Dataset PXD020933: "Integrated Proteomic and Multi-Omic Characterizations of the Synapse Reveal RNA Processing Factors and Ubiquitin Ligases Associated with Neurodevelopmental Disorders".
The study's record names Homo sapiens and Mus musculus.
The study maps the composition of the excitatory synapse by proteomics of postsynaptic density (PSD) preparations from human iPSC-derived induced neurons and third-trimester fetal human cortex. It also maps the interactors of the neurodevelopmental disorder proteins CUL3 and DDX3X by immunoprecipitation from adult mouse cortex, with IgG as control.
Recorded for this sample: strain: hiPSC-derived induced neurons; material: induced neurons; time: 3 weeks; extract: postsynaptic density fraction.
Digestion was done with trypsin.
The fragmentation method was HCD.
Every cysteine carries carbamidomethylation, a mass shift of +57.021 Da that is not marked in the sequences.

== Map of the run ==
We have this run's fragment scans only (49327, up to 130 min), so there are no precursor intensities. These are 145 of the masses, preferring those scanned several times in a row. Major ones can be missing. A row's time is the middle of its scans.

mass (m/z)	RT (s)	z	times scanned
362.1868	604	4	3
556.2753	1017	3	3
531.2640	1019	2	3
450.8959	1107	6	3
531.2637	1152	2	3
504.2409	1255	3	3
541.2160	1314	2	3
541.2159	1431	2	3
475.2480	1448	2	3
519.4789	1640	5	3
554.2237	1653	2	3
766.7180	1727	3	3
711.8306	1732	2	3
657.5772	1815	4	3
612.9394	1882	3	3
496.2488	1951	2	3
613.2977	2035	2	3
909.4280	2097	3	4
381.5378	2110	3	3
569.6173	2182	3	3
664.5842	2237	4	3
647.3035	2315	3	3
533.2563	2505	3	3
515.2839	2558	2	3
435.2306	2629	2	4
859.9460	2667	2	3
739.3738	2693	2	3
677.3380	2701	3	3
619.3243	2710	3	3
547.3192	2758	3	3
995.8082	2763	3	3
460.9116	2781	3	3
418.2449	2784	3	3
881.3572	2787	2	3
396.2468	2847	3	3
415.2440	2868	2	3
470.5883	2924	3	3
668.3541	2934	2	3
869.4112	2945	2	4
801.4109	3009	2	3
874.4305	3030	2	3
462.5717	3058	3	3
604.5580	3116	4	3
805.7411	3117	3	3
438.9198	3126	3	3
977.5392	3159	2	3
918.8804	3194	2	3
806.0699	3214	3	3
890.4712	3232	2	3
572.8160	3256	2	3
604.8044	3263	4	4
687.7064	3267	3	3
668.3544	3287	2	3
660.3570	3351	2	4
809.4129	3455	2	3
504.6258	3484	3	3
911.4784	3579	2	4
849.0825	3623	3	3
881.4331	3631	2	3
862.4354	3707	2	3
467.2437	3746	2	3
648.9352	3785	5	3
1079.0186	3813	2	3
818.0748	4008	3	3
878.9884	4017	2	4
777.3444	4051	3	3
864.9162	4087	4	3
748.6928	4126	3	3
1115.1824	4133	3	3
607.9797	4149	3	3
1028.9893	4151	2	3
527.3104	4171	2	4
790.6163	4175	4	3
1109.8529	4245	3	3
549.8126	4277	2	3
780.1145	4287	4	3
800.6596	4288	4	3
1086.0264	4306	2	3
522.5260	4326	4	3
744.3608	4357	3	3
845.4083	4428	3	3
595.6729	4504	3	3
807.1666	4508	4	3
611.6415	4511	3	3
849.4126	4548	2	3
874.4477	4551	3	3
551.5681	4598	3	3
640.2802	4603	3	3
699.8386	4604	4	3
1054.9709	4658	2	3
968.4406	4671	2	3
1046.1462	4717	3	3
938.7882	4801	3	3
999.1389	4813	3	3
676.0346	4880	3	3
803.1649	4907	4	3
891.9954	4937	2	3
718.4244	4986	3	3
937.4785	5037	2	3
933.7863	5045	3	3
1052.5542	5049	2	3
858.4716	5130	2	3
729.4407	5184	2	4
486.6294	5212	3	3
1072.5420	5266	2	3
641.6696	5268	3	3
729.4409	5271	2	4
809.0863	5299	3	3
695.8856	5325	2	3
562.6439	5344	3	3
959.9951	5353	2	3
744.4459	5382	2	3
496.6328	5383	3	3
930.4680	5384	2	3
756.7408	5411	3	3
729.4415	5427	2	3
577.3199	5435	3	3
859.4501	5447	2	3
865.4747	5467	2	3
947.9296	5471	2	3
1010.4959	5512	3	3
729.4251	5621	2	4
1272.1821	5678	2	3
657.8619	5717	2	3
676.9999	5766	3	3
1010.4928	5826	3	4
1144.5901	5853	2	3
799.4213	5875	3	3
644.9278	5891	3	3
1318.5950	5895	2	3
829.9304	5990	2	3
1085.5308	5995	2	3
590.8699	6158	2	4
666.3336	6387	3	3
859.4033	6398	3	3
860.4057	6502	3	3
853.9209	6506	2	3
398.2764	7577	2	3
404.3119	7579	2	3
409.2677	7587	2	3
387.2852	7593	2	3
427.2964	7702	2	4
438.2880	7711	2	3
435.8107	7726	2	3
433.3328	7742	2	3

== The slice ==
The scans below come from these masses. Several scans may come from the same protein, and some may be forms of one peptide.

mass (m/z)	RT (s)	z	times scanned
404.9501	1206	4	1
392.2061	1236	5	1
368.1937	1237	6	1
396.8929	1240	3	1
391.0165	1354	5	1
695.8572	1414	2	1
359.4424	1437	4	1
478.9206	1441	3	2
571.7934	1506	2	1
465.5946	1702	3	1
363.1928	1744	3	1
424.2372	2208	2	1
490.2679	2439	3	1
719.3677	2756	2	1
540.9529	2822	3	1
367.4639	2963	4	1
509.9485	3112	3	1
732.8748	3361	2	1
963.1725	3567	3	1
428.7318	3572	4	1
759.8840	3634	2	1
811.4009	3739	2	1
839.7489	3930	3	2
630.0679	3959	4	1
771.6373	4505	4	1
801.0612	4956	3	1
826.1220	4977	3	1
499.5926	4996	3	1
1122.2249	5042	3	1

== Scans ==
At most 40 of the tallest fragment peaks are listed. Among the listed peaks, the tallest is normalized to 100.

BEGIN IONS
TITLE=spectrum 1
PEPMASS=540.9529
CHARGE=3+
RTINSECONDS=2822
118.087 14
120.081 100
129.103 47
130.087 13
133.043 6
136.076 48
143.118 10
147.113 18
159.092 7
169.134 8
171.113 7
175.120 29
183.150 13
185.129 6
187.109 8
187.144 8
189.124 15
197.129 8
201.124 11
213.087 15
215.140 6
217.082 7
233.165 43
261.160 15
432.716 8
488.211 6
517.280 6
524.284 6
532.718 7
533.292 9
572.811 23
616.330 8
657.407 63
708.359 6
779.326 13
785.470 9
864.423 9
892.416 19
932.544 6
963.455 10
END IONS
Peptide candidates:
- FLESPDFQPSVAKR (confident)
Protein: Serine/threonine-protein phosphatase 2A 56 kDa regulatory subunit beta isoform (PPP2R5B, Q15173)
Fragment assignments: imm. F at 120.081, int(VA-CO) at 143.118, int(VA) at 171.113, y1 at 175.120, int(SV) at 187.109, int(PD) at 213.087, int(ES) at 217.082, a2 at 233.165, b2 at 261.160, y9++ at 524.284, y10++ at 572.811, y11++ at 616.330, y6 at 657.407, y7 at 785.470, y8 at 932.544

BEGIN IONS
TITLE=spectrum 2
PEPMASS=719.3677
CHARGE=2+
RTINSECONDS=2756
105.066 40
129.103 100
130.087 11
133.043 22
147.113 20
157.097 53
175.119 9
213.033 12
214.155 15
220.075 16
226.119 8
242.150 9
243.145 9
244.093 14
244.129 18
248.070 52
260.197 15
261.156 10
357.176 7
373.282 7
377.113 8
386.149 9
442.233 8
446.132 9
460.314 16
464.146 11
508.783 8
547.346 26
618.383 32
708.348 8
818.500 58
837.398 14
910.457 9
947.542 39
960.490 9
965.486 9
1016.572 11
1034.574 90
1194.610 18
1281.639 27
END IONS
Peptide candidates:
- GVSCSEVTASSLIK (confident)
Protein: Beta-adducin (ADD2, P35612)
Fragment assignments: a2 at 129.103, y1-NH3 at 130.087, imm. C(cam) at 133.043, y1 at 147.113, b2 at 157.097, int(SC-CO) at 220.075, b3-H2O at 226.119, b3 at 244.129, int(SC) at 248.070, y2 at 260.197, y3 at 373.282, int(CSE) at 377.113, b4-H2O at 386.149, y4 at 460.314, int(SCSE) at 464.146, y10-H2O++ at 508.783, y5 at 547.346, y6 at 618.383, y8 at 818.500, y9 at 947.542, y10-H2O at 1016.572, y10 at 1034.574, y11 at 1194.610, y12 at 1281.639

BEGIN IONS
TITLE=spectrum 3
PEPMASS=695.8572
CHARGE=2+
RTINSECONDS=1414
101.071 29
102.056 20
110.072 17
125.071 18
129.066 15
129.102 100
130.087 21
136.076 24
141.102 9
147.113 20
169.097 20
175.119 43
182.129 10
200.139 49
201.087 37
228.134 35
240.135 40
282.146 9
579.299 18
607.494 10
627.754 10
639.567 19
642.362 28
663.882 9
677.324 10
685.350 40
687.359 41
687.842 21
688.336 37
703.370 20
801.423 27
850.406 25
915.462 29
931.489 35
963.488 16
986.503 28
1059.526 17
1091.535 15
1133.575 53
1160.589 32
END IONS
Peptide candidates:
- EAVQLM(ox)AEAEKR (confident)
Protein: Beta-soluble NSF attachment protein (NAPB, Q9H115)
Fragment assignments: imm. Q at 101.071, a1 at 102.056, y1 at 175.119, b2 at 201.087, b3-H2O at 282.146, y6-H2O at 685.350, b6 at 688.336, y6 at 703.370, y7 at 850.406, y8 at 963.488, y9 at 1091.535

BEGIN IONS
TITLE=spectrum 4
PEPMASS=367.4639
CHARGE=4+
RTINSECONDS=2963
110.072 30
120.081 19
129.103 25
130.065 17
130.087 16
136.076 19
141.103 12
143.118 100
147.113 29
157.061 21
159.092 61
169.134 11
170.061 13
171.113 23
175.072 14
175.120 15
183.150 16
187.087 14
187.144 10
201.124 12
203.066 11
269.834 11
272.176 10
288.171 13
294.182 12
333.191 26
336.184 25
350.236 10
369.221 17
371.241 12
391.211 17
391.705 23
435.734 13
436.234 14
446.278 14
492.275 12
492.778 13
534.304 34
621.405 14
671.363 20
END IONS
Peptide candidates:
- PLHKYPVWLWK (fairly confident)
Protein: Large ribosomal subunit protein bL28m (MRPL28, Q13084)
Fragment assignments: imm. H at 110.072, y1-H2O at 129.103, y1-NH3 at 130.087, imm. Y at 136.076, y1 at 147.113, imm. W at 159.092, a2 at 183.150, y2 at 333.191, y3 at 446.278

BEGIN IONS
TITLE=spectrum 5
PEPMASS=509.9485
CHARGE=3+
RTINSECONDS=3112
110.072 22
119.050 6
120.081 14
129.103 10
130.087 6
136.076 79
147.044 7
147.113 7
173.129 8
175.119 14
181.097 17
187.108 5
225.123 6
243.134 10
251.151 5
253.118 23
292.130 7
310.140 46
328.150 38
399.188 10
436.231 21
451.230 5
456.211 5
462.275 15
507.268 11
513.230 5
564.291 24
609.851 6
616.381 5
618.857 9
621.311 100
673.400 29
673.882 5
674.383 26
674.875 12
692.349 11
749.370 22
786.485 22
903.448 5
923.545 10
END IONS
Peptide candidates:
- YQEALHLGSQLLR (confident)
Protein: 26S proteasome non-ATPase regulatory subunit 11 (PSMD11, O00231)
Fragment assignments: imm. H at 110.072, imm. Y at 136.076, y1 at 175.119, b2 at 292.130, int(EALH) at 451.230, y8++ at 462.275, y11-H2O++ at 609.851, y5 at 616.381, y11++ at 618.857, y6 at 673.400, y12-H2O++ at 673.882, y7 at 786.485, y8 at 923.545

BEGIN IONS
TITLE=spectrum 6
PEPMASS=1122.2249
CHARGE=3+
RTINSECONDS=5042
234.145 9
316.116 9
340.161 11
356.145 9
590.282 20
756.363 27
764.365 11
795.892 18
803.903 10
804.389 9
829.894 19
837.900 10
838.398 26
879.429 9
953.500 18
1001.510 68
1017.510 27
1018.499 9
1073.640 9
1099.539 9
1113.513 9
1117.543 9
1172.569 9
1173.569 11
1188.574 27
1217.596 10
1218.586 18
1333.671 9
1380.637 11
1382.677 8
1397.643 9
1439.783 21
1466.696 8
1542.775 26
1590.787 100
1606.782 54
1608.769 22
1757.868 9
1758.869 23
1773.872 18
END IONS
Peptide candidates:
- SSSGM(ox)PIRIENPNQFVPLYTDPQEVLEMR isolated at M+1 (fairly confident)
Protein: Beta-adducin (ADD2, P35612)
Fragment assignments: int(PNQ) at 340.161, int(PLYTD) at 590.282, b14++ at 764.365, y13++ at 795.892, b15++ at 837.900, b15++ iso1 at 838.398, y8 at 1001.510, b21-NH3++ at 1173.569, b11 at 1188.574, y10 at 1217.596, y11 at 1380.637, y26-H2O++ at 1542.775, y13 at 1590.787, b16 at 1773.872

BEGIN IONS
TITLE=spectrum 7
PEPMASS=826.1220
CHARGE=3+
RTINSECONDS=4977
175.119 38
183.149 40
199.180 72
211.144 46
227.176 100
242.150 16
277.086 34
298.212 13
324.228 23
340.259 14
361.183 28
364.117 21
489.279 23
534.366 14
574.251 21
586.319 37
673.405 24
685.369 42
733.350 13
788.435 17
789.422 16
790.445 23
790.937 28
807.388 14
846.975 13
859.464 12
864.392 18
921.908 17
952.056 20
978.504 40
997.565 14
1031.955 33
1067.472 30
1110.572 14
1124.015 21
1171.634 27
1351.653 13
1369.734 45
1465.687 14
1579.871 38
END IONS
Peptide candidates:
- M(ox)ESPIPILPLPTPDAETEKLIR (fairly confident)
Protein: Septin-5 (SEPTIN5, Q99719)
Fragment assignments: y1 at 175.119, b2 at 277.086, int(IPI) at 324.228, b3 at 364.117, int(PIPIL) at 534.366, b5 at 574.251, y10++ at 586.319, y12++ at 685.369, y14++ at 790.445, y15++ at 846.975, y17++ at 952.056, y10 at 1171.634, y12 at 1369.734, y14 at 1579.871

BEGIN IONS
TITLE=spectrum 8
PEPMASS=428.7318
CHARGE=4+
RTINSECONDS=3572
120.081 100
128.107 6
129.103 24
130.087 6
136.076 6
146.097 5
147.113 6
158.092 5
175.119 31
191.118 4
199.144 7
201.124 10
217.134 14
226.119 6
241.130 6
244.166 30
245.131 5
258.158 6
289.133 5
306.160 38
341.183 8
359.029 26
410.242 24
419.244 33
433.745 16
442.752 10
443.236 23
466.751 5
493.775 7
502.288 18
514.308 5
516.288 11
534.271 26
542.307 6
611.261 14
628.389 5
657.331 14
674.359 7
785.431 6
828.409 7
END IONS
Peptide candidates:
- TRANVDKVFFDLMR (confident)
Protein: Ras-related protein Ral-A (RALA, P11233) (or a close relative)
Fragment assignments: imm. F at 120.081, y1-NH3 at 158.092, y1 at 175.119, b2-NH3 at 241.130, int(LM) at 245.131, b2 at 258.158, y2-NH3 at 289.133, y2 at 306.160, y3 at 419.244, b8-H2O++ at 433.745, b8++ at 442.752, b4 at 443.236, a5 at 514.308, b9++ at 516.288, y4 at 534.271, b5 at 542.307, b6 at 657.331, b7 at 785.431, y6 at 828.409

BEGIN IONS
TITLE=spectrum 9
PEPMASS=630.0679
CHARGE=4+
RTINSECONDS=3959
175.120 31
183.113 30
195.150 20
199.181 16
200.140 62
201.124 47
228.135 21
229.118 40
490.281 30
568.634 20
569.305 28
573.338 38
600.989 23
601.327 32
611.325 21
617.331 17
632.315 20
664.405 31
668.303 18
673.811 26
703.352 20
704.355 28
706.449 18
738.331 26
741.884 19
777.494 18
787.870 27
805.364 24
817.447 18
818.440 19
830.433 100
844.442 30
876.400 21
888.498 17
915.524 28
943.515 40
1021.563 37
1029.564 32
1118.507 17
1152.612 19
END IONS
Peptide candidates:
- GRLYPWGIVEVENQAHCDFVK (fairly confident)
Protein: Septin-5 (SEPTIN5, Q99719)
Fragment assignments: b4 at 490.281, y5 at 668.303, y11++ at 673.811, y12++ at 738.331, y13++ at 787.870, y6 at 805.364, b7 at 830.433, y7 at 876.400, a8 at 915.524, b8 at 943.515, y9 at 1118.507

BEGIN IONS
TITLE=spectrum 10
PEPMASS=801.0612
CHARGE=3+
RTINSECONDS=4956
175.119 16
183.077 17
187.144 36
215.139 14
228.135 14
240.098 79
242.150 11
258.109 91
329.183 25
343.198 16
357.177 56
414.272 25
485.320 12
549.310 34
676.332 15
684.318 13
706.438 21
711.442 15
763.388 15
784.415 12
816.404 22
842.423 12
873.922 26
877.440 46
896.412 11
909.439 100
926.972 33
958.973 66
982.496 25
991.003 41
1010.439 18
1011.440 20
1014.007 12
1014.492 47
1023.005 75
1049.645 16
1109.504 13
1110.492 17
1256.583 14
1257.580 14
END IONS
Peptide candidates:
- (ac)-ASGVQVADEVCRIFYDM(ox)KVR (fairly confident)
Protein: Destrin (DSTN, P60981)
Fragment assignments: y1 at 175.119, b2-H2O at 183.077, int(VQ) at 228.135, b3-H2O at 240.098, b3 at 258.109, a4 at 329.183, b4 at 357.177, y4-CH4SO at 485.320, y12++ at 816.404, y13++ at 873.922, y14-CH4SO++ at 877.440, y14++ at 909.439, y15-CH4SO++ at 926.972, y15++ at 958.973, y16-CH4SO++ at 991.003, y16-NH3++ at 1014.492, y16++ at 1023.005
Probably co-isolated: TIQFVDWCPTGFK, charge 2, m/z 799.89; its peaks: b2 at 215.139, b3 at 343.198, y8 at 1010.439, y9 at 1109.504, y10 at 1256.583

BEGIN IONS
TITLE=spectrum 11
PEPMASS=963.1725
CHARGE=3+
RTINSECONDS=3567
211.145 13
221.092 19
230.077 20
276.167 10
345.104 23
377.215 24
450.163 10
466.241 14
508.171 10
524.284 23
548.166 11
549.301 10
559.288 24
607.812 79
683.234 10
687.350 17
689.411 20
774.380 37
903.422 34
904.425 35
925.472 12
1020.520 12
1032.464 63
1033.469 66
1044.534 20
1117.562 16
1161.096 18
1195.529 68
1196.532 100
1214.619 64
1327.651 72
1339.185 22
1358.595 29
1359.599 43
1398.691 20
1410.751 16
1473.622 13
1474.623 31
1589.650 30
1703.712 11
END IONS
Peptide candidates:
- LPPASTPTSPSSPGLSPVPPPDKVDGFSR (fairly confident)
Protein: Serine/threonine-protein phosphatase 2A 56 kDa regulatory subunit beta isoform (PPP2R5B, Q15173)
Fragment assignments: b2 at 211.145, y4 at 466.241, b6-H2O at 549.301, y10++ at 559.288, y11++ at 607.812, y28+++ at 925.472, y9 at 1020.520, y10 at 1117.562, y23++ at 1161.096, y11 at 1214.619, y27++ at 1339.185, y13 at 1410.751
Probably co-isolated: GYNDDYYEESYFTTR, charge 2, m/z 961.89; its peaks: b2 at 221.092, y2 at 276.167, y3 at 377.215, b4 at 450.163, y4 at 524.284, y5 at 687.350, y6 at 774.380, y7 at 903.422, y8 at 1032.464, y9 at 1195.529, y10 at 1358.595, y11 at 1473.622

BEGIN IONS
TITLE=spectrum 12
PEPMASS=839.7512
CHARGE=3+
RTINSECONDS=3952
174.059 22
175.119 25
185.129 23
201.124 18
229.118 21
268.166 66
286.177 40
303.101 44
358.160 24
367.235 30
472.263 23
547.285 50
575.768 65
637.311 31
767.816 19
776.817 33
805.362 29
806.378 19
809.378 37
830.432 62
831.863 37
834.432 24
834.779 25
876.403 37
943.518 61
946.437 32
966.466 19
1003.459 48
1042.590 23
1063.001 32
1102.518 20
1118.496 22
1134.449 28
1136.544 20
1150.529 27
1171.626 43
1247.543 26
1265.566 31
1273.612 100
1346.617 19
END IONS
The same neutral mass as scan 9, at another charge and at about the same time. Recurring here: scan 9's b7, b8, y6, y7 and y9.
Peptide candidates:
- GRLYPWGIVEVENQAHCDFVK (confident)
Protein: Septin-5 (SEPTIN5, Q99719)
Fragment assignments: int(EVE) at 358.160, b8++ at 472.263, y6 at 805.362, b7 at 830.432, y7 at 876.403, b8 at 943.518, b9 at 1042.590, b18++ at 1063.001, y9 at 1118.496, b19++ at 1136.544, b10 at 1171.626, y10 at 1247.543, y11 at 1346.617

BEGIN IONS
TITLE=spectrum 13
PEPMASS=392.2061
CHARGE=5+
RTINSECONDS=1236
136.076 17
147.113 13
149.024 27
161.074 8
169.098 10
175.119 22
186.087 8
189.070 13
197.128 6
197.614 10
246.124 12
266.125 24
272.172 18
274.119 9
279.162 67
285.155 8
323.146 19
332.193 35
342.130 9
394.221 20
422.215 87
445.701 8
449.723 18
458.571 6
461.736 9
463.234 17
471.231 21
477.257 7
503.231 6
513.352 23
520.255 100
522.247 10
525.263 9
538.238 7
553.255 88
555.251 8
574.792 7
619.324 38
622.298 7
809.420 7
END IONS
Peptide candidates:
- LARQDPQLHPEDPERR (fairly confident)
Protein: Large ribosomal subunit protein bL28m (MRPL28, Q13084)
Fragment assignments: y1 at 175.119, y4++ at 279.162, y7++ at 449.723, y11+++ at 458.571, y9++ at 574.792, b7 at 809.420

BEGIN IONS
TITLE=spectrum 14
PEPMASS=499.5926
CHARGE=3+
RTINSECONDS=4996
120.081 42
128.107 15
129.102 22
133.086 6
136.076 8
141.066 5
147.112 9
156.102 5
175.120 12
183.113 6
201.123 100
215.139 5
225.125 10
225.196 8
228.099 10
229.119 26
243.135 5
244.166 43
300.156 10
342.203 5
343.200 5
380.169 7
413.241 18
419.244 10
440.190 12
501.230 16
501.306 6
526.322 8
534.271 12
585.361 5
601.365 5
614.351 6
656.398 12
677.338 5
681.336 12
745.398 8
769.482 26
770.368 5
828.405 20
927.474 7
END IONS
Against scan 8, this peptide measures about 215.14 Da lighter. Shared peaks include that scan's y1, y3, y4 and y6. Shifted by that mass: scan 8's b4 to 228.099 (b2 here).
Peptide candidates:
- (ac)-ANVDKVFFDLMR (fairly confident)
Protein: Ras-related protein Ral-A (RALA, P11233) (or a close relative)
Fragment assignments: imm. F at 120.081, y1 at 175.120, b2 at 228.099, int(VDK) at 343.200, y3 at 419.244, y4 at 534.271, y5 at 681.336, y6 at 828.405, y7 at 927.474

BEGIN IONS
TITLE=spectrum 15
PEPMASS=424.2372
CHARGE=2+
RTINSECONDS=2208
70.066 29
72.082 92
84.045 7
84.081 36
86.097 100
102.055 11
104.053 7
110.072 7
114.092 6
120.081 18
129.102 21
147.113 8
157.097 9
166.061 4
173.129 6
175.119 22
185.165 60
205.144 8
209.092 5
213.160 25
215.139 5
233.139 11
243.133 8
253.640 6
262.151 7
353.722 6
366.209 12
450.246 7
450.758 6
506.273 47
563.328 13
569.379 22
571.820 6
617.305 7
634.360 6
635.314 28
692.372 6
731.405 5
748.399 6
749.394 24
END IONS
Peptide candidates:
- VIEPFSR (fairly confident)
Protein: 26S proteasome non-ATPase regulatory subunit 11 (PSMD11, O00231)
Fragment assignments: imm. P at 70.066, imm. V at 72.082, imm. E-H2O at 84.045, imm. L/I at 86.097, imm. E at 102.055, imm. F at 120.081, y1 at 175.119, a2 at 185.165, b2 at 213.160, int(IE-CO) at 215.139, int(IE) at 243.133, y4++ at 253.640, y2 at 262.151, y4 at 506.273, y5-H2O at 617.305, y5 at 635.314, y6 at 748.399
Probably co-isolated: VGELFQR, charge 2, m/z 424.74; its peaks: b2 at 157.097, y3 at 450.246, y4 at 563.328, y5 at 692.372, y6 at 749.394

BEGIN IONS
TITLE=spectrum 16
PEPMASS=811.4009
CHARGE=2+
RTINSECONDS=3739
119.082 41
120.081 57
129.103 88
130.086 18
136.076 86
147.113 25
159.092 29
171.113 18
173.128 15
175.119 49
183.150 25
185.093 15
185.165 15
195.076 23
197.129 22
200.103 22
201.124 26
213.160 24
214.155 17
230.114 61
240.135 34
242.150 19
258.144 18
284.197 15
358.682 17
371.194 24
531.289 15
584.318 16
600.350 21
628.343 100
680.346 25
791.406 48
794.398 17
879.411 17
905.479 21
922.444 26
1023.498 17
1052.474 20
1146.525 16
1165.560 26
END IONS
Peptide candidates: no confident match

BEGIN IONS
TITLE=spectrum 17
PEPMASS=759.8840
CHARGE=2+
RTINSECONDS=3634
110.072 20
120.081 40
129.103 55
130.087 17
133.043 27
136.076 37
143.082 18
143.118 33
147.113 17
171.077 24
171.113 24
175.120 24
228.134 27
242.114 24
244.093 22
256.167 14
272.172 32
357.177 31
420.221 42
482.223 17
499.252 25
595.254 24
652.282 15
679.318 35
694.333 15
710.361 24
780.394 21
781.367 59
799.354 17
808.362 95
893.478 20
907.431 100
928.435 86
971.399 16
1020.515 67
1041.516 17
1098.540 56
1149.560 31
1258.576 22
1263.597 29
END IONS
Peptide candidates:
- AALNELVECVGSTR (confident)
Protein: Serine/threonine-protein phosphatase 2A 56 kDa regulatory subunit beta isoform (PPP2R5B, Q15173)
Fragment assignments: imm. C(cam) at 133.043, b2 at 143.082, y1 at 175.120, b3 at 256.167, int(LNE) at 357.177, y4 at 420.221, b5-NH3 at 482.223, b5 at 499.252, y6 at 679.318, y7 at 808.362, y8 at 907.431, y9 at 1020.515, y10 at 1149.560, y11 at 1263.597

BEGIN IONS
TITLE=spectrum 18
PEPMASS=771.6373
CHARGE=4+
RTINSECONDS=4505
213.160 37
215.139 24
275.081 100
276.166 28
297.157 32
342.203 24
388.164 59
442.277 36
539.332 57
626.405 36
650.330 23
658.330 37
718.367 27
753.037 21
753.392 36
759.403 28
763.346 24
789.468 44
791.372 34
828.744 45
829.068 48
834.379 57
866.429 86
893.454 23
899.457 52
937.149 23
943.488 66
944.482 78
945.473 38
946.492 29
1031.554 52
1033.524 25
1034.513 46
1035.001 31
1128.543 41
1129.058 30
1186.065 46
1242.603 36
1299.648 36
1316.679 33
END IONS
Peptide candidates:
- NCIVLIDSTPYRQW(diox)YESHYALPLGR (doubtful)
Protein: Small ribosomal subunit protein eS8 (RPS8, P62241), if the peptide is right
Fragment assignments: b2 at 275.081, int(LID) at 342.203, b3 at 388.164, y4 at 442.277, y6 at 626.405, y7 at 789.468, y20+++ at 828.744, y21+++ at 866.429, y22+++ at 899.457, y23+++ at 937.149, y16++ at 1034.513, y18++ at 1128.543, y19++ at 1186.065, y20++ at 1242.603

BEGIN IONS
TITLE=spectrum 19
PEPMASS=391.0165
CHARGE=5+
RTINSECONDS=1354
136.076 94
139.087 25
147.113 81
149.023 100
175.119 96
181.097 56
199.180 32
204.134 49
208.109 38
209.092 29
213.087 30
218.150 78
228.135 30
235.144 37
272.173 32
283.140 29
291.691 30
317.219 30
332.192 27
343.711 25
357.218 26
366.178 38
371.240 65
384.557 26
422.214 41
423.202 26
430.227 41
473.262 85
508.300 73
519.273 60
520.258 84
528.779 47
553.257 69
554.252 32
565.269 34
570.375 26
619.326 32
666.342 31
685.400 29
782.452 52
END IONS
Peptide candidates:
- QPPESLKLEAGDKKPDAK (tentative)
Protein: NADH dehydrogenase [ubiquinone] iron-sulfur protein 3, mitochondrial (NDUFS3, O75489), if the peptide is right
Fragment assignments: y1 at 147.113, b2-H2O at 208.109, b2-NH3 at 209.092, y2 at 218.150, y6++ at 343.711, y4 at 430.227

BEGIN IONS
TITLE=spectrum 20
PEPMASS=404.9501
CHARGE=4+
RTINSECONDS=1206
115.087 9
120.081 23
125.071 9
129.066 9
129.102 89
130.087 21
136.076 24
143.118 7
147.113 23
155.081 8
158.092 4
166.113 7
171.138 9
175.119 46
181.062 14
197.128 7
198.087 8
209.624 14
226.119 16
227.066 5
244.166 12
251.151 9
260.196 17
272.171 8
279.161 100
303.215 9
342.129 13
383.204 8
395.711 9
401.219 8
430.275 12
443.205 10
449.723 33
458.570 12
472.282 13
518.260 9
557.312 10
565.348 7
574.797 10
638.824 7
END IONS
Against scan 13, this peptide measures about 340.22 Da lighter. Shared peaks include that scan's y1, y4++, y7++, y9++ and y11+++.
Peptide candidates:
- QDPQLHPEDPERR (confident)
Protein: Large ribosomal subunit protein bL28m (MRPL28, Q13084)
Fragment assignments: y1-NH3 at 158.092, y2++ at 166.113, y1 at 175.119, b2-NH3 at 227.066, y4++ at 279.161, int(PED) at 342.129, int(PER) at 383.204, y7++ at 449.723, y11+++ at 458.570, y8++ at 518.260, y4 at 557.312, y9++ at 574.797, y10++ at 638.824

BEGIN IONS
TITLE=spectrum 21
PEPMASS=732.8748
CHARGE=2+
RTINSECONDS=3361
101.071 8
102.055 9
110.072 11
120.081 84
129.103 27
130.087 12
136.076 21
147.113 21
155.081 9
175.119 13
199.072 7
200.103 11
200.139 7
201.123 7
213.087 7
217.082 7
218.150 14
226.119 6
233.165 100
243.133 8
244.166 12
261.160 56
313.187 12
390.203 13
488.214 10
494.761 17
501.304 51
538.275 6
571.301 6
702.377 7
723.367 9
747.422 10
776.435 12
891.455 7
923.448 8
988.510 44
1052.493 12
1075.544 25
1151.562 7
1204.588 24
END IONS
Relative to scan 1, the neutral mass is about 156.10 Da lighter. Recurring here: that scan's b2. Shifted by that mass, divided by the ion's charge: scan 1's y6 to 501.304 (y5 here), y8 to 776.435 (y7 here), y10++ to 494.761 (y9++ here), y11++ to 538.275 (y10++ here).
Peptide candidates:
- FLESPDFQPSVAK (confident)
Protein: Serine/threonine-protein phosphatase 2A 56 kDa regulatory subunit beta isoform (PPP2R5B, Q15173)
Fragment assignments: imm. Q at 101.071, imm. E at 102.055, imm. F at 120.081, y1-H2O at 129.103, y1-NH3 at 130.087, y1 at 147.113, int(ES-H2O) at 199.072, y2-H2O at 200.139, y2-NH3 at 201.123, int(PD) at 213.087, int(ES) at 217.082, y2 at 218.150, int(QP) at 226.119, a2 at 233.165, int(LE) at 243.133, b2 at 261.160, b3 at 390.203, int(PDFQ) at 488.214, y9++ at 494.761, y5 at 501.304, y10++ at 538.275, y7 at 776.435, y8 at 891.455, y9 at 988.510, y10 at 1075.544, y11 at 1204.588

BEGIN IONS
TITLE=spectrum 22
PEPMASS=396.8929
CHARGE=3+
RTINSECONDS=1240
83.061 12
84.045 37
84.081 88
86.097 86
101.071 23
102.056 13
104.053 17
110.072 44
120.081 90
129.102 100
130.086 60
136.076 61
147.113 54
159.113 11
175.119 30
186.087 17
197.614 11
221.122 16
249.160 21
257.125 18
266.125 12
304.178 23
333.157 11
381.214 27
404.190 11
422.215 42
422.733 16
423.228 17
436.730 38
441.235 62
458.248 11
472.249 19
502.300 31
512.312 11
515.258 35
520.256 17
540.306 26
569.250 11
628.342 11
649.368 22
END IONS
Peptide candidates:
- FRHVFGQAVK (confident)
Protein: Coronin-1C (CORO1C, Q9ULV4)
Fragment assignments: imm. Q-NH3 at 84.045, imm. K-NH3 at 84.081, imm. Q at 101.071, imm. H at 110.072, imm. F at 120.081, y1-H2O at 129.102, y1-NH3 at 130.086, y1 at 147.113, y3++ at 159.113, int(GQ) at 186.087, b3++ at 221.122, int(GQA) at 257.125, b2 at 304.178, int(FGQ) at 333.157, int(FGQA) at 404.190, b3-H2O at 423.228, b7++ at 436.730, b3 at 441.235, b8++ at 472.249, y5 at 502.300, a4 at 512.312, b4 at 540.306, y6 at 649.368

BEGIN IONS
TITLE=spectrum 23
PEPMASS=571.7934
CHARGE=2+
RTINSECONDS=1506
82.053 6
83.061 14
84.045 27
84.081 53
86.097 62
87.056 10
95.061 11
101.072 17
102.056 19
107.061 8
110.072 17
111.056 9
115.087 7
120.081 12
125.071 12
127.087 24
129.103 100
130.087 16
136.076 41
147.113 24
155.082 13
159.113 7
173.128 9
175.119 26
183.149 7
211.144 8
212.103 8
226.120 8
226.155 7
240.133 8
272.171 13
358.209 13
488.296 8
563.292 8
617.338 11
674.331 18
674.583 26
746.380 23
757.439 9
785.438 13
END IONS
Peptide candidates:
- (pyro)-QVSVEEAKNR (fairly confident)
Protein: Ras-related protein Ral-A (RALA, P11233)
Fragment assignments: a1 at 84.045, imm. K-NH3 at 84.081, imm. N at 87.056, imm. Q at 101.072, imm. E at 102.056, y1 at 175.119, y4 at 488.296, y5 at 617.338, y6 at 746.380

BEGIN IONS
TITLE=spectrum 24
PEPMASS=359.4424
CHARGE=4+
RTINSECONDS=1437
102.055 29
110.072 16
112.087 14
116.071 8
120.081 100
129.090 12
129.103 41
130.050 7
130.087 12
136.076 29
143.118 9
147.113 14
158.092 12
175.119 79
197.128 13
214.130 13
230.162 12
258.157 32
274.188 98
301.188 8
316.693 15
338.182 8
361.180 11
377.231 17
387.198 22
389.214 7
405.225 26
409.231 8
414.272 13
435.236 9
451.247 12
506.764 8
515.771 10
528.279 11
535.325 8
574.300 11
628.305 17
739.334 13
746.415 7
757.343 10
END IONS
Peptide candidates:
- RTFEQRVEDVR (confident)
Protein: Microtubule-associated protein 1 light chain 3 beta 2 (MAP1LC3B2, A6NCE7) (or a close relative)
Fragment assignments: imm. E at 102.055, imm. R-NH3 at 112.087, imm. F at 120.081, y1-NH3 at 158.092, y1 at 175.119, a2 at 230.162, b2 at 258.157, y2 at 274.188, a3 at 377.231, y3 at 389.214, b3 at 405.225, y7++ at 451.247, y8-H2O++ at 506.764, y8++ at 515.771

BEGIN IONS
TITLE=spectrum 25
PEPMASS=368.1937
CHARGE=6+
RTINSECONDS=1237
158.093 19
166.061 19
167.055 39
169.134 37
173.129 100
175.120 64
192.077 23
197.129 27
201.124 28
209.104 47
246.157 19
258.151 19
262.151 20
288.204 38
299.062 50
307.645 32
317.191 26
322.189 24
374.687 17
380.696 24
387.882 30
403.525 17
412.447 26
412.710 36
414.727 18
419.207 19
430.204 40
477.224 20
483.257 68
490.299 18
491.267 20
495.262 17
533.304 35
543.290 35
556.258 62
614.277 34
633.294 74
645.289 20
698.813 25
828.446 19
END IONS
Peptide candidates:
- SLEEERTPTPVHYRPHGAK (tentative)
Protein: Large ribosomal subunit protein bL28m (MRPL28, Q13084), if the peptide is right
Fragment assignments: a2 at 173.129, b2 at 201.124, y10+++ at 387.882, y7++ at 414.727, y8++ at 483.257, y7 at 828.446

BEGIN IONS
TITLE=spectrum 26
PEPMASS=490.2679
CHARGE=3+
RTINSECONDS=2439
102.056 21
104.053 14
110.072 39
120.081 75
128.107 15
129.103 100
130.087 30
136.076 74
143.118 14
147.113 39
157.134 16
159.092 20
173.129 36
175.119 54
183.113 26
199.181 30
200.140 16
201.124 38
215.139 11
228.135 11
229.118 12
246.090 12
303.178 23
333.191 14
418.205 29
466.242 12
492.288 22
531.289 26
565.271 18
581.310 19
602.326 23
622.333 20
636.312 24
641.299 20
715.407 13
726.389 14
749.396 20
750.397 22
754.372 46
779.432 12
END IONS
Peptide candidates:
- SQRDPGILALN(deam)GAR (confident)
Protein: Immunoglobulin superfamily DCC subclass member 3 (IGDCC3, Q8IVU1)
Fragment assignments: y1 at 175.119, y3 at 303.178, y4 at 418.205, y5 at 531.289, y6 at 602.326, b6 at 641.299, y7 at 715.407

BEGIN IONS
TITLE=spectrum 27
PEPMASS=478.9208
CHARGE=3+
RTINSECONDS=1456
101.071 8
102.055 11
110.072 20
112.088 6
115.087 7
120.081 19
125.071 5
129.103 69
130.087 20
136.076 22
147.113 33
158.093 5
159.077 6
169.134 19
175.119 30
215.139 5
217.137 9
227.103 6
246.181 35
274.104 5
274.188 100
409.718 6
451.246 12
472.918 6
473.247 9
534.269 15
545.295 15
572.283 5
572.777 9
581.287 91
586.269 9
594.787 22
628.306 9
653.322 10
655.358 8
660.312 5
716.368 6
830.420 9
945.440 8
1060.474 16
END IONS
The same neutral mass as scan 24, in a different charge state and at about the same time. The peaks in common include that scan's y1, y2 and y7++.
Peptide candidates:
- RTFEQRVEDVR (fairly confident)
Protein: Microtubule-associated protein 1 light chain 3 beta 2 (MAP1LC3B2, A6NCE7) (or a close relative)
Fragment assignments: imm. Q at 101.071, imm. E at 102.055, imm. R-NH3 at 112.088, imm. F at 120.081, y1-NH3 at 158.093, y1 at 175.119, y2 at 274.188, b6++ at 409.718, y7++ at 451.246, p-H2O+++ at 472.918, p-NH3+++ at 473.247, b4 at 534.269, b9-H2O++ at 572.283, b9-NH3++ at 572.777, b9++ at 581.287

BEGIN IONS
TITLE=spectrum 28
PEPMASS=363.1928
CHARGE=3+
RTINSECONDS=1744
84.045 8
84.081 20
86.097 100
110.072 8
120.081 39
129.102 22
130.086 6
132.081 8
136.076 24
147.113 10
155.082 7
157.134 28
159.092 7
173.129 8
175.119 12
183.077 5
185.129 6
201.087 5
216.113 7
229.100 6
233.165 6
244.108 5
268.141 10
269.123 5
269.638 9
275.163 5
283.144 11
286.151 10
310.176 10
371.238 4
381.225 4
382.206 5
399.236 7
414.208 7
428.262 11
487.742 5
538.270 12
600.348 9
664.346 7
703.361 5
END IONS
Peptide candidates:
- IFYDM(ox)KVR (confident)
Protein: Destrin (DSTN, P60981)
Fragment assignments: imm. K-NH3 at 84.081, imm. L/I at 86.097, imm. F at 120.081, imm. Y at 136.076, y1 at 175.119, a2 at 233.165, y4++ at 275.163, y6-CH4SO++ at 382.206, y6++ at 414.208, y7++ at 487.742, y5-CH4SO at 600.348, y5 at 664.346

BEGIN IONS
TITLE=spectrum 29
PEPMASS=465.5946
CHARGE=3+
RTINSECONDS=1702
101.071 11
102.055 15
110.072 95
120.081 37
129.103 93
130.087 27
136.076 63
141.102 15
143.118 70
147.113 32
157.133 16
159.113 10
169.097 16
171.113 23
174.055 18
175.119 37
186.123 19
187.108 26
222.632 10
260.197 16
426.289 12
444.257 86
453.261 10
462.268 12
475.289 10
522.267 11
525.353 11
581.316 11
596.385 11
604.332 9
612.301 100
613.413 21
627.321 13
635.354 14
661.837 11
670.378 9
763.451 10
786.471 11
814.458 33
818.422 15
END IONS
Peptide candidates:
- RVGIVAW(diox)HPTAR (fairly confident)
Protein: Coronin-1C (CORO1C, Q9ULV4)
Fragment assignments: imm. H at 110.072, b2-NH3++ at 120.081, y1 at 175.119, y4++ at 222.632, y4 at 444.257, b5 at 525.353, y5 at 581.316, b6 at 596.385, b7 at 814.458

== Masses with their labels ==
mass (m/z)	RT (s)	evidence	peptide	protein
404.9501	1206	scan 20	QDPQLHPEDPERR	MRPL28
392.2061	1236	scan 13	LARQDPQLHPEDPERR	MRPL28
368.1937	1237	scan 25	SLEEERTPTPVHYRPHGAK (uncertain)	MRPL28, if the peptide is right
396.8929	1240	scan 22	FRHVFGQAVK	CORO1C
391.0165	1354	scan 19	QPPESLKLEAGDKKPDAK (uncertain)	NDUFS3, if the peptide is right
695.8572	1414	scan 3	EAVQLM(ox)AEAEKR	NAPB
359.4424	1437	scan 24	RTFEQRVEDVR	MAP1LC3B2 (or a close relative)
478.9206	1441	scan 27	RTFEQRVEDVR	MAP1LC3B2 (or a close relative)
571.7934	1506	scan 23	(pyro)-QVSVEEAKNR	RALA
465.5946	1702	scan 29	RVGIVAW(diox)HPTAR	CORO1C
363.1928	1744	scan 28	IFYDM(ox)KVR	DSTN
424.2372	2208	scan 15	VIEPFSR	PSMD11
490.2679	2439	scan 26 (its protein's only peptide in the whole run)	SQRDPGILALN(deam)GAR	IGDCC3 (rests on one peptide)
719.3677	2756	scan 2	GVSCSEVTASSLIK	ADD2
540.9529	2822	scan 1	FLESPDFQPSVAKR	PPP2R5B
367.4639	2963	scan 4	PLHKYPVWLWK	MRPL28
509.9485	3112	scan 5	YQEALHLGSQLLR	PSMD11
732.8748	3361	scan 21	FLESPDFQPSVAK	PPP2R5B
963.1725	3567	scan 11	LPPASTPTSPSSPGLSPVPPPDKVDGFSR	PPP2R5B
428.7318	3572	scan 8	TRANVDKVFFDLMR	RALA (or a close relative)
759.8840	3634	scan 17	AALNELVECVGSTR	PPP2R5B
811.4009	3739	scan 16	unlabelled	-
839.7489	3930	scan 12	GRLYPWGIVEVENQAHCDFVK	SEPTIN5
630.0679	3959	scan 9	GRLYPWGIVEVENQAHCDFVK	SEPTIN5
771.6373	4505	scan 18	NCIVLIDSTPYRQW(diox)YESHYALPLGR (only a guess)	RPS8, if the peptide is right
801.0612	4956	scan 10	(ac)-ASGVQVADEVCRIFYDM(ox)KVR	DSTN
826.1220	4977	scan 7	M(ox)ESPIPILPLPTPDAETEKLIR	SEPTIN5
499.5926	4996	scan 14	(ac)-ANVDKVFFDLMR	RALA (or a close relative)
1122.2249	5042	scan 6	SSSGM(ox)PIRIENPNQFVPLYTDPQEVLEMR isolated at M+1	ADD2

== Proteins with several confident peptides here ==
- Scans 1, 11, 17 and 21: 4 peptides of Serine/threonine-protein phosphatase 2A 56 kDa regulatory subunit beta isoform (PPP2R5B, Q15173). These scans cover residues 5-33, 105-118 and 175-188 of its 497 residues.
- Scans 2 and 6: 2 peptides of Beta-adducin (ADD2, P35612). These scans cover residues 174-187 and 471-499 of its 726 residues.
- Scans 4, 13 and 20: 3 peptides of Large ribosomal subunit protein bL28m (MRPL28, Q13084). These scans cover residues 2-12 and 169-184 of its 256 residues. Scan 25 may belong here too.
- Scans 5 and 15: 2 peptides of 26S proteasome non-ATPase regulatory subunit 11 (PSMD11, O00231). These scans cover residues 143-155 and 338-344 of its 422 residues.
- Scans 7, 9 and 12: 2 peptides of Septin-5 (SEPTIN5, Q99719). These scans cover residues 262-282 and 325-346 of its 369 residues.
- Scans 8, 14 and 23: 3 peptides of Ras-related protein Ral-A (RALA, P11233). These scans cover residues 136-145 and 160-173 of its 206 residues. 2 of the peptides could also come from a close relative.
- Scans 10 and 28: 2 peptides of Destrin (DSTN, P60981). These scans cover residues 2-21 of its 165 residues.
- Scans 22 and 29: 2 peptides of Coronin-1C (CORO1C, Q9ULV4). These scans cover residues 10-19 and 132-143 of its 474 residues.